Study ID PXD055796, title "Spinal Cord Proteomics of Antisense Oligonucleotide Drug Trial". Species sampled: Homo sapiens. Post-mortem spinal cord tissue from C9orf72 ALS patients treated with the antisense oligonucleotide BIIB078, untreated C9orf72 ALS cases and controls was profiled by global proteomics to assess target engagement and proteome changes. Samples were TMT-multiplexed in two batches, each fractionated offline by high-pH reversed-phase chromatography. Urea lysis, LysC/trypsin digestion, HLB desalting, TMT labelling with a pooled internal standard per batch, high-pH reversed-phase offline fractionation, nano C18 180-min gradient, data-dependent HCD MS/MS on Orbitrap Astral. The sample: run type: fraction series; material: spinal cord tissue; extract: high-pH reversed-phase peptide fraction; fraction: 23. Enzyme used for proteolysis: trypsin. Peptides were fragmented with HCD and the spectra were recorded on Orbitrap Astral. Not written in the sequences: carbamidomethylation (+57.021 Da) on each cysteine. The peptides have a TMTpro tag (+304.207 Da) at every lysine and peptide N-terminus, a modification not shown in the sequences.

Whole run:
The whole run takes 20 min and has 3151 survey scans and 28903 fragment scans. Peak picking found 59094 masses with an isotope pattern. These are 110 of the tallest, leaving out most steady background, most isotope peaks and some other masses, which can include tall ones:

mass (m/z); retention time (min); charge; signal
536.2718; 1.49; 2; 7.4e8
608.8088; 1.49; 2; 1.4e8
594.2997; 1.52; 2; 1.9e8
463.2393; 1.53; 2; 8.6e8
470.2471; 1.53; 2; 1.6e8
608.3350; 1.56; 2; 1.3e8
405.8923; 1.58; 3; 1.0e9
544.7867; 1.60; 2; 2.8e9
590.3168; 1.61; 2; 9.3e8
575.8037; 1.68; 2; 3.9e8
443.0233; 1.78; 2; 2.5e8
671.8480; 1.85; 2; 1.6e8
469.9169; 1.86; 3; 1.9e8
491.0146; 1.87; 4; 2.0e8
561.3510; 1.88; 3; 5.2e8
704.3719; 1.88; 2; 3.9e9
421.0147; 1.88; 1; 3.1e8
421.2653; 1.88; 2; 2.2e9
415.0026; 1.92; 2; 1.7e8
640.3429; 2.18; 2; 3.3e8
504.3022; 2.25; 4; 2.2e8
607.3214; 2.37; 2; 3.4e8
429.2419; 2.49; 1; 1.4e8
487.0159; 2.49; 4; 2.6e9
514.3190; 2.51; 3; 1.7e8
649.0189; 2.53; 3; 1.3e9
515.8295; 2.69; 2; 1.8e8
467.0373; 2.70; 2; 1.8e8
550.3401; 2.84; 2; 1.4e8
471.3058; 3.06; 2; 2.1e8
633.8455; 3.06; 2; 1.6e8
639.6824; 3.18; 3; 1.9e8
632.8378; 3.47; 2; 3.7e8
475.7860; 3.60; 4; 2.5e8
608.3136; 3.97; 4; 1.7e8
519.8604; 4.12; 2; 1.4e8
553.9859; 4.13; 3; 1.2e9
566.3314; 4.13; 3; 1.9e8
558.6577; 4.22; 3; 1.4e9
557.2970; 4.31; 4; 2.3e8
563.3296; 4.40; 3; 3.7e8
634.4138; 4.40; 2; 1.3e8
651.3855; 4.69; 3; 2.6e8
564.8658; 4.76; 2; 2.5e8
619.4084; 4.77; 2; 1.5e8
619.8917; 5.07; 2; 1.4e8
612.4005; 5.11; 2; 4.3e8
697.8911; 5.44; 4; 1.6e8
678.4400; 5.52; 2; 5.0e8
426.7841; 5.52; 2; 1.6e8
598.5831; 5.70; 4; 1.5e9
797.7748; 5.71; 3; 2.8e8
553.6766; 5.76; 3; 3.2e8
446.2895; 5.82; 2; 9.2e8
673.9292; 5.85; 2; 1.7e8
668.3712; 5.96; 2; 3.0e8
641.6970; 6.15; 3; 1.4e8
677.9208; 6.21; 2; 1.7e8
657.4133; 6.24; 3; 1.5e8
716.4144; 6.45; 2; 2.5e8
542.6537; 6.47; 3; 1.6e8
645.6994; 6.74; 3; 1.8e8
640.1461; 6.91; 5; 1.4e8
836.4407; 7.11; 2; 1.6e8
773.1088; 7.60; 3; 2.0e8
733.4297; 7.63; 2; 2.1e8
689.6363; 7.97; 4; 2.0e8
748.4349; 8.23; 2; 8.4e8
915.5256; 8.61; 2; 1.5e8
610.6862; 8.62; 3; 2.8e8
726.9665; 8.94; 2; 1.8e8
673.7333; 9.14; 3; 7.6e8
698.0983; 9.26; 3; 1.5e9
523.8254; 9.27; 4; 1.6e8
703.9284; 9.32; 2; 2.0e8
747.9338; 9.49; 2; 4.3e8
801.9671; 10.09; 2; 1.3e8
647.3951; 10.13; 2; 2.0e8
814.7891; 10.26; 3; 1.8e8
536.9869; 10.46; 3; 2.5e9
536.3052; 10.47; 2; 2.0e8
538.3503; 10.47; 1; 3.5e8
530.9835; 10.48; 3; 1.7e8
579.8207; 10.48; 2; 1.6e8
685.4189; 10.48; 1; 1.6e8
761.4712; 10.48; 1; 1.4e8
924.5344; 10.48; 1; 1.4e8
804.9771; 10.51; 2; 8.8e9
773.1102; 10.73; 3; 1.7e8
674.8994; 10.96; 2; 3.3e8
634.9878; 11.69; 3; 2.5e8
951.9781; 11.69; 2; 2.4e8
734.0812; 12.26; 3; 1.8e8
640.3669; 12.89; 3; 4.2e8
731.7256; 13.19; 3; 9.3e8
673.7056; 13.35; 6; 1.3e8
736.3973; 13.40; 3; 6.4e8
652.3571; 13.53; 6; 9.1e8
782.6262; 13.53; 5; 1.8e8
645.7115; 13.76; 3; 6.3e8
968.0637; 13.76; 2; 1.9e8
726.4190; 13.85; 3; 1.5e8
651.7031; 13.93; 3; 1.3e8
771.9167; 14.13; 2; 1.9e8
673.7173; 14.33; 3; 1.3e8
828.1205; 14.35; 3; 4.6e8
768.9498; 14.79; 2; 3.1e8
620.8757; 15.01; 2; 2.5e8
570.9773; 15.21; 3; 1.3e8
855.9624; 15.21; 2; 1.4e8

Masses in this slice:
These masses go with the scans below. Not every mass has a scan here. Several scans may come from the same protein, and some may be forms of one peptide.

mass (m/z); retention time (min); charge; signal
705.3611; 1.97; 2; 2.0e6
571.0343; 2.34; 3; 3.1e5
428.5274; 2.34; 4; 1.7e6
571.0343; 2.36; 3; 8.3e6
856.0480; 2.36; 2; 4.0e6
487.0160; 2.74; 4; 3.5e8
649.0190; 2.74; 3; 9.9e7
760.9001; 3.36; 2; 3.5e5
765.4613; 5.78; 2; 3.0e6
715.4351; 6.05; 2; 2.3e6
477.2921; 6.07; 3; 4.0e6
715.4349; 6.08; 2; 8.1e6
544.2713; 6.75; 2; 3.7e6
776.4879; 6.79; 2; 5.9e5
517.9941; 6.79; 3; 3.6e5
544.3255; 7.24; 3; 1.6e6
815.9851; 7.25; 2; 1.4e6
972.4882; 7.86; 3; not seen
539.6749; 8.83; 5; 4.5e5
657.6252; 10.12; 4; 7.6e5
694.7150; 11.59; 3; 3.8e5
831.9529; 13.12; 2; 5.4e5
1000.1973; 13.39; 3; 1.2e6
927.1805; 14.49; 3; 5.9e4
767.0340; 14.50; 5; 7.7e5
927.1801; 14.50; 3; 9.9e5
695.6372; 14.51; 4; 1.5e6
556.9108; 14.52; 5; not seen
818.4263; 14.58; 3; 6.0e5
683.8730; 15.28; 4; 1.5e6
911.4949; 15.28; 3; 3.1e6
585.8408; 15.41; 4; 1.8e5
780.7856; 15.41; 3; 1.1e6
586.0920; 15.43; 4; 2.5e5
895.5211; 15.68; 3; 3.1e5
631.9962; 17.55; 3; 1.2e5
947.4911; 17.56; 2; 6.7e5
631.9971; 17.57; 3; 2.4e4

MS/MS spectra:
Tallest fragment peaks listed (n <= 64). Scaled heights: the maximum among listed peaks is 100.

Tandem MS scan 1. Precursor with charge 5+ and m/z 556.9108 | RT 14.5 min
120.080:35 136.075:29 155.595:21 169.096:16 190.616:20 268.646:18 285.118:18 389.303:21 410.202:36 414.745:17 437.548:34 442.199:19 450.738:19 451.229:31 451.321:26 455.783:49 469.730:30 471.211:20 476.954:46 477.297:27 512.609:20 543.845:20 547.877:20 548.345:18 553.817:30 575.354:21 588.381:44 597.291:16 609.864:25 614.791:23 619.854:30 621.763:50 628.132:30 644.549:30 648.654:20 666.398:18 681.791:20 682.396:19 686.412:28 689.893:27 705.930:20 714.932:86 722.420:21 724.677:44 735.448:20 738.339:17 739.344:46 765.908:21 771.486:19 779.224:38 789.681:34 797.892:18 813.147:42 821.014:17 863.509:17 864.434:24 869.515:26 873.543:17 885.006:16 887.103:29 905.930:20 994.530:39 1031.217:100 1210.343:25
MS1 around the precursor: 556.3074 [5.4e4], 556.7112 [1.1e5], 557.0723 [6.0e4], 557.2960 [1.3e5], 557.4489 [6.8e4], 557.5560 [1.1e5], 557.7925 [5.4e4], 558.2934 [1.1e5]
Peak assignments: 451.321: y1 +K, 588.381: y2 +H, 735.448: y3 +F, 863.509: y4 +Q, 609.864: y7^2+ +LLE, 666.398: y8^2+ +L, 714.932: y9^2+ +P, 476.954: y9^3+, 821.014: y11^2+ +VL, 738.339: b4, 705.930: y9-H2O^2+, 869.515: y12-NH3^2+, 120.080: Imm-F, 739.344: b4 13C
Best candidate: ACDSVTSNVLPLLLEQFHK selected as M+1
Probability: 0.98
Source protein: MMS19 nucleotide excision repair protein homolog (MMS19, Q96T76)

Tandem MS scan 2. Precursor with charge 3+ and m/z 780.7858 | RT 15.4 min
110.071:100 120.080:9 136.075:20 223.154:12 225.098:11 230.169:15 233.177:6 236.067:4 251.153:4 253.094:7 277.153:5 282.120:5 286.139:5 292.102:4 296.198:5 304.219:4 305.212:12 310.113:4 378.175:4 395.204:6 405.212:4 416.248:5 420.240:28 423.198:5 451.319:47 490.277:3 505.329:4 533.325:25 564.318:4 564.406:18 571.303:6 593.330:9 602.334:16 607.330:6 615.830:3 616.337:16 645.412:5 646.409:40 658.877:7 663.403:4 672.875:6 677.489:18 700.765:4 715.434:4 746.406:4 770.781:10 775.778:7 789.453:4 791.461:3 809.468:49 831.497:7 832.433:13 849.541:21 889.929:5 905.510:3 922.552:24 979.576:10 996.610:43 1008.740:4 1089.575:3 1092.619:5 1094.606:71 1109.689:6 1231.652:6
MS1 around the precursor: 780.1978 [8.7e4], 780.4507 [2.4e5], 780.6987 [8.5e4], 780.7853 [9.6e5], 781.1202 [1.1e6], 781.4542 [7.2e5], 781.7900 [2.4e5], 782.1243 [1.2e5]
Peak assignments: 451.319: y1 +K, 564.406: y2 +L, 677.489: y3 +I, 849.541: y5 +GD, 996.610: y6 +F, 1109.689: y7 +I, 420.240: b1 +D, 533.325: b2 +I, 646.409: b3 +L, 809.468: b4 +Y, 922.552: b5 +I, 979.576: b6 +G, 1094.606: b7 +D, 1231.652: b8 +H, 616.337: b8^2+, 672.875: b9^2+ +I, 746.406: b10^2+ +F, 832.433: b12^2+ +GD, 791.461: b4-H2O, 607.330: b8-H2O^2+, 505.329: a2, 225.098: int(DH-CO), 253.094: int(DH), 277.153: int(LY), 286.139: int(IGD), 310.113: int(GDH), 423.198: int(IGDH), 110.071: Imm-H, 120.080: Imm-F, 136.075: Imm-Y, 305.212: whole tag
Best candidate: DILYIGDHIFGDILK
Probability: 0.99
Source protein: Cytosolic purine 5'-nucleotidase (NT5C2, P49902) (or a close relative)

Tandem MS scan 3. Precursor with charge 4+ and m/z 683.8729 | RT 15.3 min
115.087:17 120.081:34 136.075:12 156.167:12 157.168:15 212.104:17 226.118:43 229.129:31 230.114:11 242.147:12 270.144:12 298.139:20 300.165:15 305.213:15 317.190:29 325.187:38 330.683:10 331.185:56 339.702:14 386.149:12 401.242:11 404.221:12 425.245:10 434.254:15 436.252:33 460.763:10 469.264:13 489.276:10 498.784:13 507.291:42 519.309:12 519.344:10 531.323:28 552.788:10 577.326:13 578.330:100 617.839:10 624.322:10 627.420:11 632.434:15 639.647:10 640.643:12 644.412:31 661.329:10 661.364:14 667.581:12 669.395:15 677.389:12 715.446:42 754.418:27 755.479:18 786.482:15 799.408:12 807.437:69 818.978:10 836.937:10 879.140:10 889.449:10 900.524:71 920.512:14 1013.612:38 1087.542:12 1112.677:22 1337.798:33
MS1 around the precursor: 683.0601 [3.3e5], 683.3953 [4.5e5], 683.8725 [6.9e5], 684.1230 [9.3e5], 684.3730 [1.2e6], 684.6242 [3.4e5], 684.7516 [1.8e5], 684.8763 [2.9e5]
Peak assignments: 317.190: y3 +AAR, 531.323: y5 +TL, 644.412: y6 +L, 715.446: y7 +A, 786.482: y8 +A, 900.524: y9 +N, 1013.612: y10 +I, 1112.677: y11 +V, 1337.798: y13 +PQ, 669.395: y13^2+, 436.252: b1 +M, 507.291: b2 +A, 578.330: b3 +A, 807.437: b5 +TQ, 920.512: b6 +I, 229.129: y2-NH3, 300.165: y3-NH3, 489.276: b2-H2O, 661.364: b4-H2O, 212.104: int(TQ-H2O), 226.118: int(PQ), 230.114: int(TQ), 242.147: int(QI), 325.187: int(PQV), 386.149: int(CPQ), 305.213: whole tag
Best candidate: MAATQIDSLCPQVINAALTLAAR
Probability: 0.99
Source protein: Catenin alpha-2 (CTNNA2, P26232)

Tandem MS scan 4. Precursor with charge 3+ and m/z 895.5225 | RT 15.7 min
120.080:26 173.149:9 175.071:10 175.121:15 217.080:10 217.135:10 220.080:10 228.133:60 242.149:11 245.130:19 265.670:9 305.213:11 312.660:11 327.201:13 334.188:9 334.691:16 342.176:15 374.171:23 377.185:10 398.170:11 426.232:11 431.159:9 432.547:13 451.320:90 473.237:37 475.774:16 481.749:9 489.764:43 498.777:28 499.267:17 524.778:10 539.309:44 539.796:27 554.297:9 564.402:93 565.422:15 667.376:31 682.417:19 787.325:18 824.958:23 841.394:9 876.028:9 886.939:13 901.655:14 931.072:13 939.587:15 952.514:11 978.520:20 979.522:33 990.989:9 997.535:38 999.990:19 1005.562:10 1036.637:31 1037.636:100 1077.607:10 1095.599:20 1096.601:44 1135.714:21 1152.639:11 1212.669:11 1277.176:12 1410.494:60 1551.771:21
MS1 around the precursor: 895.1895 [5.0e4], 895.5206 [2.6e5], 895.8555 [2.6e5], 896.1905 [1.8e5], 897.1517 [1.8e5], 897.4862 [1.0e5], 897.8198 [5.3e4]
Peak assignments: 451.320: y1 +K, 564.402: y2 +I, 939.587: y5 +FEV, 1036.637: y6 +P, 1135.714: y7 +V, 539.309: b2 +AY, 667.376: b3 +Q, 1095.599: b7, 978.520: b6-H2O, 979.522: b6-NH3, 1077.607: b7-H2O, 327.201: int(VIN), 342.176: int(NLN), 374.171: int(PFE), 473.237: int(VPFE), 120.080: Imm-F, 305.213: whole tag
Best candidate: AYQIDTVINLNVPFEVIK
Probability: 0.90
Source protein: GTP:AMP phosphotransferase AK3, mitochondrial (AK3, Q9UIJ7)

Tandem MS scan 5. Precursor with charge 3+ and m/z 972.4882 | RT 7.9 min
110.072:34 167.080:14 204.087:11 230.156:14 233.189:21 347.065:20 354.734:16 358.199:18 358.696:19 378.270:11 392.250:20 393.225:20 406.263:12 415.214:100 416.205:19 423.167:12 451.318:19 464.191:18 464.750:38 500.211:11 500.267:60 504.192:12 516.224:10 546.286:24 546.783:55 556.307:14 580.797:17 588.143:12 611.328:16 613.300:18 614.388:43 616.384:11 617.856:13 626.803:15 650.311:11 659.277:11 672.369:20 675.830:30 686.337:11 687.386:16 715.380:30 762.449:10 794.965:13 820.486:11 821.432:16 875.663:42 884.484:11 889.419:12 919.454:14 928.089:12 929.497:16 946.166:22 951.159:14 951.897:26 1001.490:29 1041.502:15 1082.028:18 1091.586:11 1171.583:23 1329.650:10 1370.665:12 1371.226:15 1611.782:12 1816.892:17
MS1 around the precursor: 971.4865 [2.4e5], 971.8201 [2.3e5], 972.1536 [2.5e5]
Peak assignments: 451.318: y1 +K, 614.388: y2 +Y, 392.250: b1 +S, 715.380: b3 +WH, 358.199: b3^2+, 415.214: b4^2+ +N, 464.750: b5^2+ +V, 546.286: b6^2+ +Y, 675.830: b8^2+ +CV, 687.386: a3, 423.167: int(VYC), 110.072: Imm-H, 546.783: b6^2+ 13C
Best candidate: SWHNVYCVINNQEM(ox)GFYK selected as M+2
Probability: 0.45
Could also be: something else (0.55)
Source protein: Spectrin beta chain, non-erythrocytic 1 (SPTBN1, Q01082), if the peptide is right

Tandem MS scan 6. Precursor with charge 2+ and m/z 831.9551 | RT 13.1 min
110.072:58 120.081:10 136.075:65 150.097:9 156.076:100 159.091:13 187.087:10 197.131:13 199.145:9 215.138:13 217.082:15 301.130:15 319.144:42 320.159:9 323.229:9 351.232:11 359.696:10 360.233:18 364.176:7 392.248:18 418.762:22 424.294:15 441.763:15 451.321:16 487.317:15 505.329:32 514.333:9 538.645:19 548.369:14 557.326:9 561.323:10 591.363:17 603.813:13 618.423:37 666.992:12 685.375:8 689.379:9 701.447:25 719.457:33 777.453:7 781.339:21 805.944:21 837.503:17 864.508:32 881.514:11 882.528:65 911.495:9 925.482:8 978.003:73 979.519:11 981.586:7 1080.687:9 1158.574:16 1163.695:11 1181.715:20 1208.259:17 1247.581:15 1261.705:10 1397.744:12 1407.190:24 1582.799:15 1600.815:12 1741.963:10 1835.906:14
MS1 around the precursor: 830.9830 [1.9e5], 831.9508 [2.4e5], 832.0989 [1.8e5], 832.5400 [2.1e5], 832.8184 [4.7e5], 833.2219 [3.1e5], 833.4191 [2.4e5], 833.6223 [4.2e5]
Peak assignments: 156.076: y1 +H, 319.144: y2 +Y, 1158.574: y9, 392.248: b1 +S, 505.329: b2 +I, 618.423: b3 +I, 719.457: b4 +T, 882.528: b5 +Y, 981.586: b6 +V, 1181.715: b8 +VT, 301.130: y2-H2O, 487.317: b2-H2O, 701.447: b4-H2O, 864.508: b5-H2O, 1163.695: b8-H2O, 197.131: int(IT-H2O), 199.145: int(VV), 215.138: int(IT), 110.072: Imm-H, 136.075: Imm-Y
Best candidate: SIITYVVTYYH
Probability: 0.99
Source protein: Spectrin beta chain, non-erythrocytic 1 (SPTBN1, Q01082)

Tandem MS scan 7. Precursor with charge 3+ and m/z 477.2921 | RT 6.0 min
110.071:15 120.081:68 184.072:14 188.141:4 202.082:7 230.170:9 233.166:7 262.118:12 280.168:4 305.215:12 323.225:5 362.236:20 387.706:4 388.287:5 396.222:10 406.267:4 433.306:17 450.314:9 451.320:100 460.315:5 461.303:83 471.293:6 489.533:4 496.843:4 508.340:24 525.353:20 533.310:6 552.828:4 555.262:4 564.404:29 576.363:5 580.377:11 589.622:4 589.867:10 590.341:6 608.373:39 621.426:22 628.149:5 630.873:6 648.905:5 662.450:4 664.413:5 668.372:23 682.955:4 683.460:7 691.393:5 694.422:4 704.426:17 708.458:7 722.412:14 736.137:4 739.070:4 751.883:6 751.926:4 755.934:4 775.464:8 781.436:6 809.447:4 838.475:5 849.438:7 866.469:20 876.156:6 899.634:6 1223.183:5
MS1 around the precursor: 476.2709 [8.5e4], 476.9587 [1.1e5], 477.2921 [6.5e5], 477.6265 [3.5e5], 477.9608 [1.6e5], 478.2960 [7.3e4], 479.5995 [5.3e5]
Peak assignments: 451.320: y1 +K, 564.404: y2 +L, 621.426: y3 +G, 708.458: y4 +S, 362.236: b1 +G, 461.303: b2 +V, 608.373: b3 +F, 722.412: b4 +N, 809.447: b5 +S, 866.469: b6 +G, 849.438: b6-NH3, 433.306: a2, 580.377: a3, 694.422: a4, 838.475: a6, 471.293: parent-H2O^3+, 184.072: int(NS-H2O), 202.082: int(NS), 262.118: int(FN), 120.081: Imm-F, 305.215: whole tag
Best candidate: GVFNSGLK
Probability: 0.99
Source protein: Succinate--CoA ligase [GDP-forming] subunit beta, mitochondrial (SUCLG2, Q96I99)

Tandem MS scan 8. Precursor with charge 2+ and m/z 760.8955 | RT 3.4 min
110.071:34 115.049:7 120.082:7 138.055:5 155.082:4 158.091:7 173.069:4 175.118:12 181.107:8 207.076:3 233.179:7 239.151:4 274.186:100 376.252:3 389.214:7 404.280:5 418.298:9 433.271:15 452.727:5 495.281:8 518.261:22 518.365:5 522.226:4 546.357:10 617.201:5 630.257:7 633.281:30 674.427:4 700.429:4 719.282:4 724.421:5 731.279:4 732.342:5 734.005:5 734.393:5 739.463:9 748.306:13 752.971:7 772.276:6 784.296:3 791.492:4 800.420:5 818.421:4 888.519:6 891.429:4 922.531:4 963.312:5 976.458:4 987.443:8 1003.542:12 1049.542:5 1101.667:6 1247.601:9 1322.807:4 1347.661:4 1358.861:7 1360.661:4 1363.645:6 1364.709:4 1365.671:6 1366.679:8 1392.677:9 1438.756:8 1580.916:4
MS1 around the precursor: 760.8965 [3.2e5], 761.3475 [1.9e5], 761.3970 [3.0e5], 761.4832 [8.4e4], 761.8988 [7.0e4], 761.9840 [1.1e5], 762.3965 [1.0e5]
Peak assignments: 175.118: y1 +R, 274.186: y2 +V, 389.214: y3 +D, 518.261: y4 +E, 633.281: y5 +D, 748.306: y6 +N(deam), 433.271: b1 +Q, 546.357: b2 +I, 674.427: b3 +Q, 888.519: b5 +VN(deam), 1003.542: b6 +D, 1247.601: b8 +ED, 158.091: y1-NH3, 731.279: y6-NH3, 518.365: a2
Best candidate: QIQVN(deam)DEDVR
Probability: 0.99
Source protein: Ras-related protein Rab-23 (RAB23, Q9ULC3)

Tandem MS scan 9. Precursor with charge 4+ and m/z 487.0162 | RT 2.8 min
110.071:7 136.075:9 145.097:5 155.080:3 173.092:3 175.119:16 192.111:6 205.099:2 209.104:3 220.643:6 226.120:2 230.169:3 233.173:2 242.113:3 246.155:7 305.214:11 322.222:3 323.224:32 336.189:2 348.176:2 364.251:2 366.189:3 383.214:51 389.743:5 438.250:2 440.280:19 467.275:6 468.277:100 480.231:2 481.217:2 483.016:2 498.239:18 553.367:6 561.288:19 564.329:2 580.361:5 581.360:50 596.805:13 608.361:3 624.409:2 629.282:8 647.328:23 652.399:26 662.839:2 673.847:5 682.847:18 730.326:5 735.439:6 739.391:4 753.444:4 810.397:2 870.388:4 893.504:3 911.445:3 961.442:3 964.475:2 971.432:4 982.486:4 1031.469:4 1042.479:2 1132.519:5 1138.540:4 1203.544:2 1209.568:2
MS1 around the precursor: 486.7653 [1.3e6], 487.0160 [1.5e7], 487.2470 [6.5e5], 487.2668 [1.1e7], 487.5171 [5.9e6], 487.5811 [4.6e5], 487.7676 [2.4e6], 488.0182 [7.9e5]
Peak assignments: 175.119: y1 +R, 246.155: y2 +A, 383.214: y3 +H, 192.111: y3^2+, 480.231: y4 +N(-nh3), 498.239: y10^2+, 682.847: y14^2+, 739.391: y15^2+ +L, 468.277: b1 +Y, 581.360: b2 +L, 366.189: y3-NH3, 673.847: y14-H2O^2+, 467.275: b6-NH3^2+, 553.367: a2, 209.104: int(HA), 110.071: Imm-H, 136.075: Imm-Y, 305.214: whole tag
Best candidate: YLRAAAGGTRGSN(-nh3)HAR
Probability: 0.60
Could also be: something else (0.40)
Source protein: Cyclin-dependent kinase inhibitor 2A (CDKN2A, P42771), if the peptide is right

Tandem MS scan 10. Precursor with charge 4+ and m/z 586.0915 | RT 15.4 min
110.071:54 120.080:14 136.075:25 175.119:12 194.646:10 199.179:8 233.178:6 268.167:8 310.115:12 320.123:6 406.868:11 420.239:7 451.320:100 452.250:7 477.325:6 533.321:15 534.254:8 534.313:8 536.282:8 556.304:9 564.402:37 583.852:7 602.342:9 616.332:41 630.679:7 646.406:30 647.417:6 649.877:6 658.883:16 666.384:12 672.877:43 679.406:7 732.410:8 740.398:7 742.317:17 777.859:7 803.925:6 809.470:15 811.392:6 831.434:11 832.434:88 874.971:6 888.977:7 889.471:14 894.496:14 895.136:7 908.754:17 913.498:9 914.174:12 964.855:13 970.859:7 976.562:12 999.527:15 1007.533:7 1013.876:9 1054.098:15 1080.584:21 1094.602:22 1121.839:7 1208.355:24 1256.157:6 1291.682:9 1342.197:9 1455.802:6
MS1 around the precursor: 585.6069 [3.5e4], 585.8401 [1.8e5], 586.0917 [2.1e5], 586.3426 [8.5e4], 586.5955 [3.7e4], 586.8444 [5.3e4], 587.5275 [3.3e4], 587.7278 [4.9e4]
Peak assignments: 451.320: y1 +K, 564.402: y2 +L, 420.239: b1 +D, 533.321: b2 +I, 646.406: b3 +L, 809.470: b4 +Y, 1094.602: b7 +IGD, 616.332: b8^2+ +H, 672.877: b9^2+ +I, 832.434: b12^2+ +FGD, 888.977: b13^2+ +I, 310.115: int(GDH), 320.123: int(FGD), 110.071: Imm-H, 120.080: Imm-F, 136.075: Imm-Y
Best candidate: DILYIGDHIFGDILK selected as M+1
Probability: 0.99
Source protein: Cytosolic purine 5'-nucleotidase (NT5C2, P49902) (or a close relative)

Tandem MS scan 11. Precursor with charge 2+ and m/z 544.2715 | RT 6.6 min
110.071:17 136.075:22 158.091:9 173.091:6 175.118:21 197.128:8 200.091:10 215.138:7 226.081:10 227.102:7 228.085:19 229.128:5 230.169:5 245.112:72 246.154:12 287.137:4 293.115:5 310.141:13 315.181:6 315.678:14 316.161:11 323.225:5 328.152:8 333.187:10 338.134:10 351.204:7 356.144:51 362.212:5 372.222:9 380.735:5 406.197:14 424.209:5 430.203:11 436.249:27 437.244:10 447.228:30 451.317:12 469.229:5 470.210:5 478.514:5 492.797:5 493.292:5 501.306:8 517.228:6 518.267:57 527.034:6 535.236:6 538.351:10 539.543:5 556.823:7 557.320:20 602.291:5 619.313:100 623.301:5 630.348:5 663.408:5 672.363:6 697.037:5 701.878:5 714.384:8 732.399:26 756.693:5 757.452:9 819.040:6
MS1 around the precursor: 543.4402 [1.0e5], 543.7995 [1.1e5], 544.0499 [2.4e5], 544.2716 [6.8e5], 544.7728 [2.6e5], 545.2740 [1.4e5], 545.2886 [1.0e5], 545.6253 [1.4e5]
Peak assignments: 175.118: y1 +R, 246.154: y2 +A, 333.187: y3 +S, 436.249: b1 +M, 158.091: y1-NH3, 229.128: y2-NH3, 315.181: y3-H2O, 316.161: y3-NH3
Best candidate: MMMGSAR
Probability: 0.30
Could also be: something else (0.70)
Source protein: Cyclin-dependent kinase inhibitor 2A (CDKN2A, P42771) (or a close relative), if the peptide is right

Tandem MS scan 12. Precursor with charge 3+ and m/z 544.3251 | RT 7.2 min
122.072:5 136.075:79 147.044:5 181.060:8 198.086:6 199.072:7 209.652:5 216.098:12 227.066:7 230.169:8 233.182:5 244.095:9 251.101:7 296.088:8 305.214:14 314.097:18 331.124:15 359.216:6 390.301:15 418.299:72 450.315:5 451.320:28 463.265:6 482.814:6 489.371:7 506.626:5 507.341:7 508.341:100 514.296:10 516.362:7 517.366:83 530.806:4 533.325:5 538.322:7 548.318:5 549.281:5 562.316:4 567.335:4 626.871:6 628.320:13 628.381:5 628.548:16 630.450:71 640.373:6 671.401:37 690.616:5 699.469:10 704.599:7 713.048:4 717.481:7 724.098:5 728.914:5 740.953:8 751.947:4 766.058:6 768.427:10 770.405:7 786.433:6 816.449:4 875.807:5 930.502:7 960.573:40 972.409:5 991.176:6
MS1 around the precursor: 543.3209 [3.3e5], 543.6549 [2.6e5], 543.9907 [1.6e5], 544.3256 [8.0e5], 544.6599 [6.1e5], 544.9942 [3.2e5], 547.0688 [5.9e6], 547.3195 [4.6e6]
Peak assignments: 451.320: y1 +K, 508.341: y2 +G, 671.401: y3 +Y, 786.433: y4 +D, 418.299: b1 +L, 517.366: b2 +V, 630.450: b3 +L, 717.481: b4 +S, 960.573: b6 +QD, 768.427: y4-H2O, 699.469: b4-H2O, 390.301: a1, 489.371: a2, 538.322: parent-H2O^3+, 198.086: int(SQ-H2O), 216.098: int(SQ), 244.095: int(QD), 331.124: int(SQD), 136.075: Imm-Y, 305.214: whole tag
Best candidate: LVLSQDYGK
Probability: 0.99
Source protein: Spectrin beta chain, non-erythrocytic 1 (SPTBN1, Q01082)

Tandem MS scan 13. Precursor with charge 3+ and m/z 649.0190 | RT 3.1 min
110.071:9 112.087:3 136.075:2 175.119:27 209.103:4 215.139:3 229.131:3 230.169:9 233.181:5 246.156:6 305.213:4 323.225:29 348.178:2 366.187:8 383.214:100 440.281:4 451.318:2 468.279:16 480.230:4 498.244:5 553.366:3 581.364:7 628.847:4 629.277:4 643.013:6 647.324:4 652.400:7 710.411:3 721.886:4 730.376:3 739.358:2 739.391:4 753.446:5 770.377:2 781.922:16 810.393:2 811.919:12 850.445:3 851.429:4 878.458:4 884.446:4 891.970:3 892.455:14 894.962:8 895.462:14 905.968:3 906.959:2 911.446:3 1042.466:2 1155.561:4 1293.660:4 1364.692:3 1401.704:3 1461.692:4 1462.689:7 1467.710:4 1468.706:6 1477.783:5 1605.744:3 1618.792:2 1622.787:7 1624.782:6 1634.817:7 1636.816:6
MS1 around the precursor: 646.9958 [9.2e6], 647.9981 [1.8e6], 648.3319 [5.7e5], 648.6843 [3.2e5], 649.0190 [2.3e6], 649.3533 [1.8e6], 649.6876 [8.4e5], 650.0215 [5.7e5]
Peak assignments: 175.119: y1 +R, 246.156: y2 +A, 383.214: y3 +H, 480.230: y4 +N(-nh3), 498.244: y10^2+, 1364.692: y14, 1477.783: y15 +L, 739.391: y15^2+, 468.279: b1 +Y, 581.364: b2 +L, 781.922: b13^2+, 850.445: b14^2+ +H, 229.131: y2-NH3, 366.187: y3-NH3, 730.376: y15-H2O^2+, 440.281: a1, 553.366: a2, 643.013: parent-H2O^3+, 209.103: int(HA), 110.071: Imm-H, 112.087: Imm-R-NH3, 136.075: Imm-Y, 305.213: whole tag
Best candidate: YLRAAAGGTRGSN(-nh3)HAR
Probability: 0.35
Could also be: something else (0.65)
Source protein: Cyclin-dependent kinase inhibitor 2A (CDKN2A, P42771), if the peptide is right

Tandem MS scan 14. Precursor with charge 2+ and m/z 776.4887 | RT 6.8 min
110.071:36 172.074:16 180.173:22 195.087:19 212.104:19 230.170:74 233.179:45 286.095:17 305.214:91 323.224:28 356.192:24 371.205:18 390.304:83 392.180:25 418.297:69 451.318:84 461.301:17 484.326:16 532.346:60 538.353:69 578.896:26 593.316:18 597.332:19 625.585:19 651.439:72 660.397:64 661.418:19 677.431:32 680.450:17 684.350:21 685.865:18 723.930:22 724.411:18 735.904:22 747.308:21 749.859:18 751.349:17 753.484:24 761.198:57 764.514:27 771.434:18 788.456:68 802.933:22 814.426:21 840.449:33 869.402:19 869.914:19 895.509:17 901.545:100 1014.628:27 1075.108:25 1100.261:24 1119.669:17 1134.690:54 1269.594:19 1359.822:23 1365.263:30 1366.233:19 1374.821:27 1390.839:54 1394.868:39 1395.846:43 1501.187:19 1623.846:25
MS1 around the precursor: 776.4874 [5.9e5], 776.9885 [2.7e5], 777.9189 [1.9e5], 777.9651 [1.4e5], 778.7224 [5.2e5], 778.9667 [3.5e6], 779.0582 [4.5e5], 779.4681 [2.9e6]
Peak assignments: 451.318: y1 +K, 538.353: y2 +S, 651.439: y3 +L, 764.514: y4 +L, 1134.690: y7 +NQQ, 418.297: b1 +L, 532.346: b2 +N, 660.397: b3 +Q, 788.456: b4 +Q, 901.545: b5 +L, 1014.628: b6 +L, 771.434: b4-NH3, 390.304: a1, 305.214: whole tag
Best candidate: LNQQLLSK
Probability: 0.99
Source protein: Golgin subfamily B member 1 (GOLGB1, Q14789)

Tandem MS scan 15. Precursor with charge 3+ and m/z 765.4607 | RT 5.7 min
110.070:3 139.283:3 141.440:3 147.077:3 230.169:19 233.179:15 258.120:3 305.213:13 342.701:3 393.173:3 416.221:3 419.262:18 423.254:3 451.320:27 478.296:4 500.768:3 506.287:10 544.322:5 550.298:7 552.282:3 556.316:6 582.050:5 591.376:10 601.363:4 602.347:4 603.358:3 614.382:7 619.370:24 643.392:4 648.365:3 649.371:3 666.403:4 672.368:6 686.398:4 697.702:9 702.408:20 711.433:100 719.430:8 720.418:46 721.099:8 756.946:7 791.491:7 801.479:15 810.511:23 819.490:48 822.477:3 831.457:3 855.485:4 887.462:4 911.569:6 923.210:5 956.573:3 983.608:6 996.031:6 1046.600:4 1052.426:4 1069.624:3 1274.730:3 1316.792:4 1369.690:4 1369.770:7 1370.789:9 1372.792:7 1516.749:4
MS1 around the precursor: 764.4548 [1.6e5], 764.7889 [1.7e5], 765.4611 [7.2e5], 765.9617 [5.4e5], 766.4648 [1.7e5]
Peak assignments: nothing assigned
Best candidate: unassigned

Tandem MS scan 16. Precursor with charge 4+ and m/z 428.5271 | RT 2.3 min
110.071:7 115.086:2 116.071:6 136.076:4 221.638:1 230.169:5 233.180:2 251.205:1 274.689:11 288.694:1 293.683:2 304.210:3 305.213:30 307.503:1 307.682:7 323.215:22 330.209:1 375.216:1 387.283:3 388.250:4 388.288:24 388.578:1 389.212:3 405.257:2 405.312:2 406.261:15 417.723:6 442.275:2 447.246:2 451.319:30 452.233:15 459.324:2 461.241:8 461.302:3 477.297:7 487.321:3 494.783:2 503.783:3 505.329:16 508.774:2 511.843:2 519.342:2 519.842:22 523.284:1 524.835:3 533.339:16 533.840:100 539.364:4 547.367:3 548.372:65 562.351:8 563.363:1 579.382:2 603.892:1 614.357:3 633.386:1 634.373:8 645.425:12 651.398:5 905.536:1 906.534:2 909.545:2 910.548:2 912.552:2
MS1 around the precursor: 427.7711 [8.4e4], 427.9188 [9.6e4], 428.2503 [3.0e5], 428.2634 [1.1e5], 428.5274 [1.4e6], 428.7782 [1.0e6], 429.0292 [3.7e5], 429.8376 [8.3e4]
Peak assignments: 451.319: y1 +K, 548.372: y2 +P, 274.689: y2^2+, 645.425: y3 +P, 323.215: y3^2+, 539.364: y4^2+ +K, 603.892: y5^2+ +E, 406.261: b1 +T, 505.329: b2 +V, 634.373: b3 +E, 533.840: b4^2+ +K, 487.321: b2-H2O, 524.835: b4-H2O^2+, 562.351: int(EK), 305.213: whole tag
Best candidate: TVEKPPK
Probability: 0.99
Source protein: Spectrin beta chain, non-erythrocytic 1 (SPTBN1, Q01082) (or a close relative)

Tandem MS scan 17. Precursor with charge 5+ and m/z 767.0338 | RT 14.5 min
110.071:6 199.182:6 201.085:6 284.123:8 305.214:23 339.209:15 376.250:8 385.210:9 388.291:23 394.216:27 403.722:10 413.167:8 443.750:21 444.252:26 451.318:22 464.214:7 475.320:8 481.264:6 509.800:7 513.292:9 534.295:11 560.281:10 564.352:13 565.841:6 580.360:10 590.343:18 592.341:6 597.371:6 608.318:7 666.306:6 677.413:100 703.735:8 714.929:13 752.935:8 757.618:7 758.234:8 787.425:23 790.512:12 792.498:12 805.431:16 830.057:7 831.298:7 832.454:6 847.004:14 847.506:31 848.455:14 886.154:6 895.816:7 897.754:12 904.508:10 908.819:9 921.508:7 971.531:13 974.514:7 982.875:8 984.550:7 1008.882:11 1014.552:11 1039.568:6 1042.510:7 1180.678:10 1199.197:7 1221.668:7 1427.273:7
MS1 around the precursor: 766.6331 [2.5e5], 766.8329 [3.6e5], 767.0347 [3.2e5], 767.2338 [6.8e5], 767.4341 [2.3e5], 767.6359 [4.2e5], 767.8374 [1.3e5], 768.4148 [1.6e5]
Peak assignments: 451.318: y1 +K, 580.360: y2 +E, 677.413: y3 +P, 339.209: y3^2+, 1180.678: y7, 376.250: b1 +A, 475.320: b2 +V, 590.343: b3 +D, 805.431: b5 +QS, 904.508: b6 +V, 847.506: b10^2+, 787.425: b5-H2O, 284.123: int(PDA), 413.167: int(PDAE), 464.214: int(SVYN), 790.512: int(LLMK), 305.214: whole tag
Best candidate: AVDQSVLLMKPDAELSASSVYNLLPEK selected as M+1
Probability: 0.90
Source protein: Alpha-2-macroglobulin (A2M, P01023)

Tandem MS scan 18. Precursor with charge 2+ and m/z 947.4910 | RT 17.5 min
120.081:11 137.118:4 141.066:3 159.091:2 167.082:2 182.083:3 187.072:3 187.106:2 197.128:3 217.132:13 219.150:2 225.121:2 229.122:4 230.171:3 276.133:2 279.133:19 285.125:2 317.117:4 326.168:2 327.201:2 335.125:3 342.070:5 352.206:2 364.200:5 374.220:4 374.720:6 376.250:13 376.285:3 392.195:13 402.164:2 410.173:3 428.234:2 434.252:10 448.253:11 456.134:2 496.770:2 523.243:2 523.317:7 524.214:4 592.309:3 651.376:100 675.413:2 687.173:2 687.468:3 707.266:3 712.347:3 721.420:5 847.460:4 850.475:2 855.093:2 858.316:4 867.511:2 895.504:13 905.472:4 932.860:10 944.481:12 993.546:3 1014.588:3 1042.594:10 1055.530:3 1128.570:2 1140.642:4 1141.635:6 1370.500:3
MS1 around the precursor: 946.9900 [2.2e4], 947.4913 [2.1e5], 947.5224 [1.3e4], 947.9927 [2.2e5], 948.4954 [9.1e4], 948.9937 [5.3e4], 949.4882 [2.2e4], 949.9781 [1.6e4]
Peak assignments: 182.083: y1 +Y, 279.133: y2 +P, 410.173: y3 +M, 376.250: b1 +A, 523.317: b2 +F, 651.376: b3 +Q, 895.504: b5 +PF, 1141.635: b7 +FV, 276.133: int(FQ), 392.195: int(PFF), 120.081: Imm-F
Best candidate: AFQPFFVELTMPY
Probability: 0.99
Source protein: Alpha-2-macroglobulin (A2M, P01023) (or a close relative)

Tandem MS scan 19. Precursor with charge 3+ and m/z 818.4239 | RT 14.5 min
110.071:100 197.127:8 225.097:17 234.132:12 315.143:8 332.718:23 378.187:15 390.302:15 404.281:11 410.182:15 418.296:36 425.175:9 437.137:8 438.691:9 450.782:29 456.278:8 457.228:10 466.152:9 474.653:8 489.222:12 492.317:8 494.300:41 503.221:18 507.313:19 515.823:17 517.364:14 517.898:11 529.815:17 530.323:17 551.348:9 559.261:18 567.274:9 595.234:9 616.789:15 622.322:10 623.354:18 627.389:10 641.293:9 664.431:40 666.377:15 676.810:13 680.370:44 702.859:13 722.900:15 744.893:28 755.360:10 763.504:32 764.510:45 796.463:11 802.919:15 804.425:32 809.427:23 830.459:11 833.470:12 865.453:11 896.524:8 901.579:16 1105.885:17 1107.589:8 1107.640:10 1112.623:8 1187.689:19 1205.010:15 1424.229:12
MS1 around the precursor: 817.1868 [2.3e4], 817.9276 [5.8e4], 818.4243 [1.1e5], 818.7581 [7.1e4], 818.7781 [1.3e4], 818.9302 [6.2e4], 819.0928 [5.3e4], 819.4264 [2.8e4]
Peak assignments: 567.274: b2 +DM(ox), 410.182: b4^2+ +HD, 503.221: b5^2+ +W, 641.293: b7^2+ +LY, 676.810: b8^2+ +A, 755.360: b4-CH4SO, 110.071: Imm-H
Best candidate: DM(ox)HDWLYAFNPLLAGTIR
Probability: 0.90
Source protein: Kinesin-like protein KIF1A (KIF1A, Q12756)

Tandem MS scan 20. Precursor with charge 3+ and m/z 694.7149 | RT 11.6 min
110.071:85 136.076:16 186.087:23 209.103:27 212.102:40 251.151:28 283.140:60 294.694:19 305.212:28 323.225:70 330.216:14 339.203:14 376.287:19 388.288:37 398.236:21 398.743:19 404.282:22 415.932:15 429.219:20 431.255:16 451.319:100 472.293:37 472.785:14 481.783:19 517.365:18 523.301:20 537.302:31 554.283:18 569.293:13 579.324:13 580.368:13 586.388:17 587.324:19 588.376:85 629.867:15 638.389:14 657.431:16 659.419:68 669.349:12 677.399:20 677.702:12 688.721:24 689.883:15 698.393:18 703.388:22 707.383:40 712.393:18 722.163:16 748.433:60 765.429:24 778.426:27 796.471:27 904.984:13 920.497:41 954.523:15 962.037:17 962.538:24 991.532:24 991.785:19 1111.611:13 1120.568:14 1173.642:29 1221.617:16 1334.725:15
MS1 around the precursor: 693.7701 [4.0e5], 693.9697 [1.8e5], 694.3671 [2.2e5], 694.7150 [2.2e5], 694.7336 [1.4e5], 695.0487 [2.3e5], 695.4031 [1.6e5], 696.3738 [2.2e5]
Peak assignments: 579.324: y5, 707.383: y6 +Q, 920.497: y8 +NV, 991.532: y9 +A, 1120.568: y10 +E, 1221.617: y11 +T, 1334.725: y12 +L, 404.282: b1 +V, 517.365: b2 +L, 677.399: b3 +C, 748.433: b4 +A, 376.287: a1, 688.721: parent-H2O^3+, 136.076: Imm-Y, 305.212: whole tag
Best candidate: VLCALTEANVQYAAVR
Probability: 0.99
Source protein: Tyrosine-protein phosphatase non-receptor type 23 (PTPN23, Q9H3S7)

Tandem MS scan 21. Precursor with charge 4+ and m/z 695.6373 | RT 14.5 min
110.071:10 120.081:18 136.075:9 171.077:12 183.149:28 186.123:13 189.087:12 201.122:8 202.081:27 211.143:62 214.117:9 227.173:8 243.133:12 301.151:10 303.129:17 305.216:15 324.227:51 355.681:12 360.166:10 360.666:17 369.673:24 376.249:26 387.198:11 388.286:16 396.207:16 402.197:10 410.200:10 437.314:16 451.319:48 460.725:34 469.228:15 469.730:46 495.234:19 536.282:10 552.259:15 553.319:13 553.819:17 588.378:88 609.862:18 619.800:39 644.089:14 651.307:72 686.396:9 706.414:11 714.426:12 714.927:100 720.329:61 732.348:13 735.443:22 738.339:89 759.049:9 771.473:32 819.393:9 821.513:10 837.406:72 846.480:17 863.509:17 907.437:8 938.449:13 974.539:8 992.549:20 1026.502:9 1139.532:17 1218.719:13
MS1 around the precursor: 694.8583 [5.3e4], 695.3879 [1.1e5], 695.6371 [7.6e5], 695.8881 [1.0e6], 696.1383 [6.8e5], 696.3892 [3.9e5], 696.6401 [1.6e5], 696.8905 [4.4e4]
Peak assignments: 451.319: y1 +K, 588.378: y2 +H, 735.443: y3 +F, 863.509: y4 +Q, 992.549: y5 +E, 553.319: y6^2+ +L, 1218.719: y7 +L, 609.862: y7^2+, 714.927: y9^2+ +PL, 771.473: y10^2+ +L, 376.249: b1 +A, 536.282: b2 +C, 651.307: b3 +D, 738.339: b4 +S, 837.406: b5 +V, 938.449: b6 +T, 1139.532: b8 +SN, 846.480: y4-NH3, 974.539: y5-H2O, 706.414: y9-NH3^2+, 720.329: b4-H2O, 819.393: b5-H2O, 171.077: int(TS-H2O), 183.149: int(LP-CO), 186.123: int(NV-CO), 189.087: int(TS), 201.122: int(VT), 202.081: int(SN), 211.143: int(LP), 214.117: int(NV), 227.173: int(LL), 243.133: int(LE), 301.151: int(SNV), 303.129: int(TSN), 324.227: int(LPL), 402.197: int(VTSN), 437.314: int(LPLL), 110.071: Imm-H, 120.081: Imm-F, 305.216: whole tag, 553.819: y6^2+ 13C
Best candidate: ACDSVTSNVLPLLLEQFHK
Probability: 0.99
Source protein: MMS19 nucleotide excision repair protein homolog (MMS19, Q96T76)

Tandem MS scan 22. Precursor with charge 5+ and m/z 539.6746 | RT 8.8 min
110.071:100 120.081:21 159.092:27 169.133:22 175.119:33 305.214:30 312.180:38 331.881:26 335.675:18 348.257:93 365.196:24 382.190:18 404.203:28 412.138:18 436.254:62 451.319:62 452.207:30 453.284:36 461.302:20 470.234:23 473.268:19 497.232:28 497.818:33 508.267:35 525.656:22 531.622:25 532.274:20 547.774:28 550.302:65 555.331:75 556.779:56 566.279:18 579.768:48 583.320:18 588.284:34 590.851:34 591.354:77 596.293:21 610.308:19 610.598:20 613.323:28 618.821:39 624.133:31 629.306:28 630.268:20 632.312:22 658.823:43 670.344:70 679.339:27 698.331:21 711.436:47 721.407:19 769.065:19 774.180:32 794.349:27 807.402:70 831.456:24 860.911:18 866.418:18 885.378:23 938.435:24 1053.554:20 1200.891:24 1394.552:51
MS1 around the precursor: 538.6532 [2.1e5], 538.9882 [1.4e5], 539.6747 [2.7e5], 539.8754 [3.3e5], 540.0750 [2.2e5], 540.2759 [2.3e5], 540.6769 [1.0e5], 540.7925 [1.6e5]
Peak assignments: 175.119: y1 +R, 312.180: y2 +H, 613.323: y5 +GMI, 670.344: y6 +G, 335.675: y6^2+, 807.402: y7 +H, 404.203: y7^2+, 938.435: y8 +M, 436.254: b1 +M, 550.302: b2 +N, 679.339: b3 +E, 596.293: y5-NH3, 382.190: int(IMH), 110.071: Imm-H, 305.214: whole tag
Best candidate: MNELN(deam)HCIVARIMHGGMIHR
Probability: 0.85
Could also be: something else (0.15)
Source protein: Peripheral plasma membrane protein CASK (CASK, O14936)

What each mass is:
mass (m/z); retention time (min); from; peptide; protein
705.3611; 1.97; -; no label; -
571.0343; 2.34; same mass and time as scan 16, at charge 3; TVEKPPK; SPTBN1 (or a close relative)
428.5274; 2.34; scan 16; TVEKPPK; SPTBN1 (or a close relative)
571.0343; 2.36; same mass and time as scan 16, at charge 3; TVEKPPK; SPTBN1 (or a close relative)
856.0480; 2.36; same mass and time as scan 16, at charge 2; TVEKPPK; SPTBN1 (or a close relative)
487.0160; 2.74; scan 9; YLRAAAGGTRGSN(-nh3)HAR (uncertain); CDKN2A, if the peptide is right
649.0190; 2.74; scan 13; YLRAAAGGTRGSN(-nh3)HAR (only a guess); CDKN2A, if the peptide is right
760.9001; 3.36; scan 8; QIQVN(deam)DEDVR; RAB23
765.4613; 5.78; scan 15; no label; -
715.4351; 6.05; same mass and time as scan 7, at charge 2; GVFNSGLK; SUCLG2
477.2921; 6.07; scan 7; GVFNSGLK; SUCLG2
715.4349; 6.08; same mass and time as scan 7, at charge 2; GVFNSGLK; SUCLG2
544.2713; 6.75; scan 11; MMMGSAR (only a guess); CDKN2A (or a close relative), if the peptide is right
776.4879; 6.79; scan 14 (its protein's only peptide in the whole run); LNQQLLSK; GOLGB1 (rests on one peptide)
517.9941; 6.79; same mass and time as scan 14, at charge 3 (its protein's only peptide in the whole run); LNQQLLSK; GOLGB1 (rests on one peptide)
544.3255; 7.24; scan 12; LVLSQDYGK; SPTBN1
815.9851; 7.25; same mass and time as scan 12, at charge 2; LVLSQDYGK; SPTBN1
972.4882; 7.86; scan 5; SWHNVYCVINNQEM(ox)GFYK selected as M+2 (only a guess); SPTBN1, if the peptide is right
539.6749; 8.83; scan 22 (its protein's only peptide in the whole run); MNELN(deam)HCIVARIMHGGMIHR; CASK (rests on one peptide)
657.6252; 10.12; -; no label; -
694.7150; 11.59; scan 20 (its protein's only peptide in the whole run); VLCALTEANVQYAAVR; PTPN23 (rests on one peptide)
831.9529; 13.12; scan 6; SIITYVVTYYH; SPTBN1
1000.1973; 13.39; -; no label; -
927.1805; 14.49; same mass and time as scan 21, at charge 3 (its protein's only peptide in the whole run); ACDSVTSNVLPLLLEQFHK; MMS19 (rests on one peptide)
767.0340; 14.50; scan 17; AVDQSVLLMKPDAELSASSVYNLLPEK selected as M+1; A2M
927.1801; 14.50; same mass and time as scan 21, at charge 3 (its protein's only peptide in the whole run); ACDSVTSNVLPLLLEQFHK; MMS19 (rests on one peptide)
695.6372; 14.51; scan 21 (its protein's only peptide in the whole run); ACDSVTSNVLPLLLEQFHK; MMS19 (rests on one peptide)
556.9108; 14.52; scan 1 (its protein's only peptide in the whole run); ACDSVTSNVLPLLLEQFHK selected as M+1; MMS19 (rests on one peptide)
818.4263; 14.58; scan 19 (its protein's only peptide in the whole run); DM(ox)HDWLYAFNPLLAGTIR; KIF1A (rests on one peptide)
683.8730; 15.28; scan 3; MAATQIDSLCPQVINAALTLAAR; CTNNA2
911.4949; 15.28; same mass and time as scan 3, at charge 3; MAATQIDSLCPQVINAALTLAAR; CTNNA2
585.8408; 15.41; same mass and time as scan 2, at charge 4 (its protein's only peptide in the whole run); DILYIGDHIFGDILK; NT5C2 (or a close relative) (rests on one peptide)
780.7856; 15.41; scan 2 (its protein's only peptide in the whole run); DILYIGDHIFGDILK; NT5C2 (or a close relative) (rests on one peptide)
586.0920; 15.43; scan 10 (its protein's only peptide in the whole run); DILYIGDHIFGDILK selected as M+1; NT5C2 (or a close relative) (rests on one peptide)
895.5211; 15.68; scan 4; AYQIDTVINLNVPFEVIK; AK3
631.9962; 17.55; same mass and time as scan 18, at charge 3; AFQPFFVELTMPY; A2M (or a close relative)
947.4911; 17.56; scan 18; AFQPFFVELTMPY; A2M (or a close relative)
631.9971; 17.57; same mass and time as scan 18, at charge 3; AFQPFFVELTMPY; A2M (or a close relative)

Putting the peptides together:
- Scans 6, 12 and 16: 3 peptides of Spectrin beta chain, non-erythrocytic 1 (SPTBN1, Q01082). These scans cover residues 265-275, 349-355 and 550-558 of its 2364 residues. 1 of the peptides could also come from a close relative. Scan 5 may belong here too.
- Scans 17 and 18: 2 peptides of Alpha-2-macroglobulin (A2M, P01023). These scans cover residues 599-625 and 788-800 of its 1474 residues. 1 of the peptides could also come from a close relative.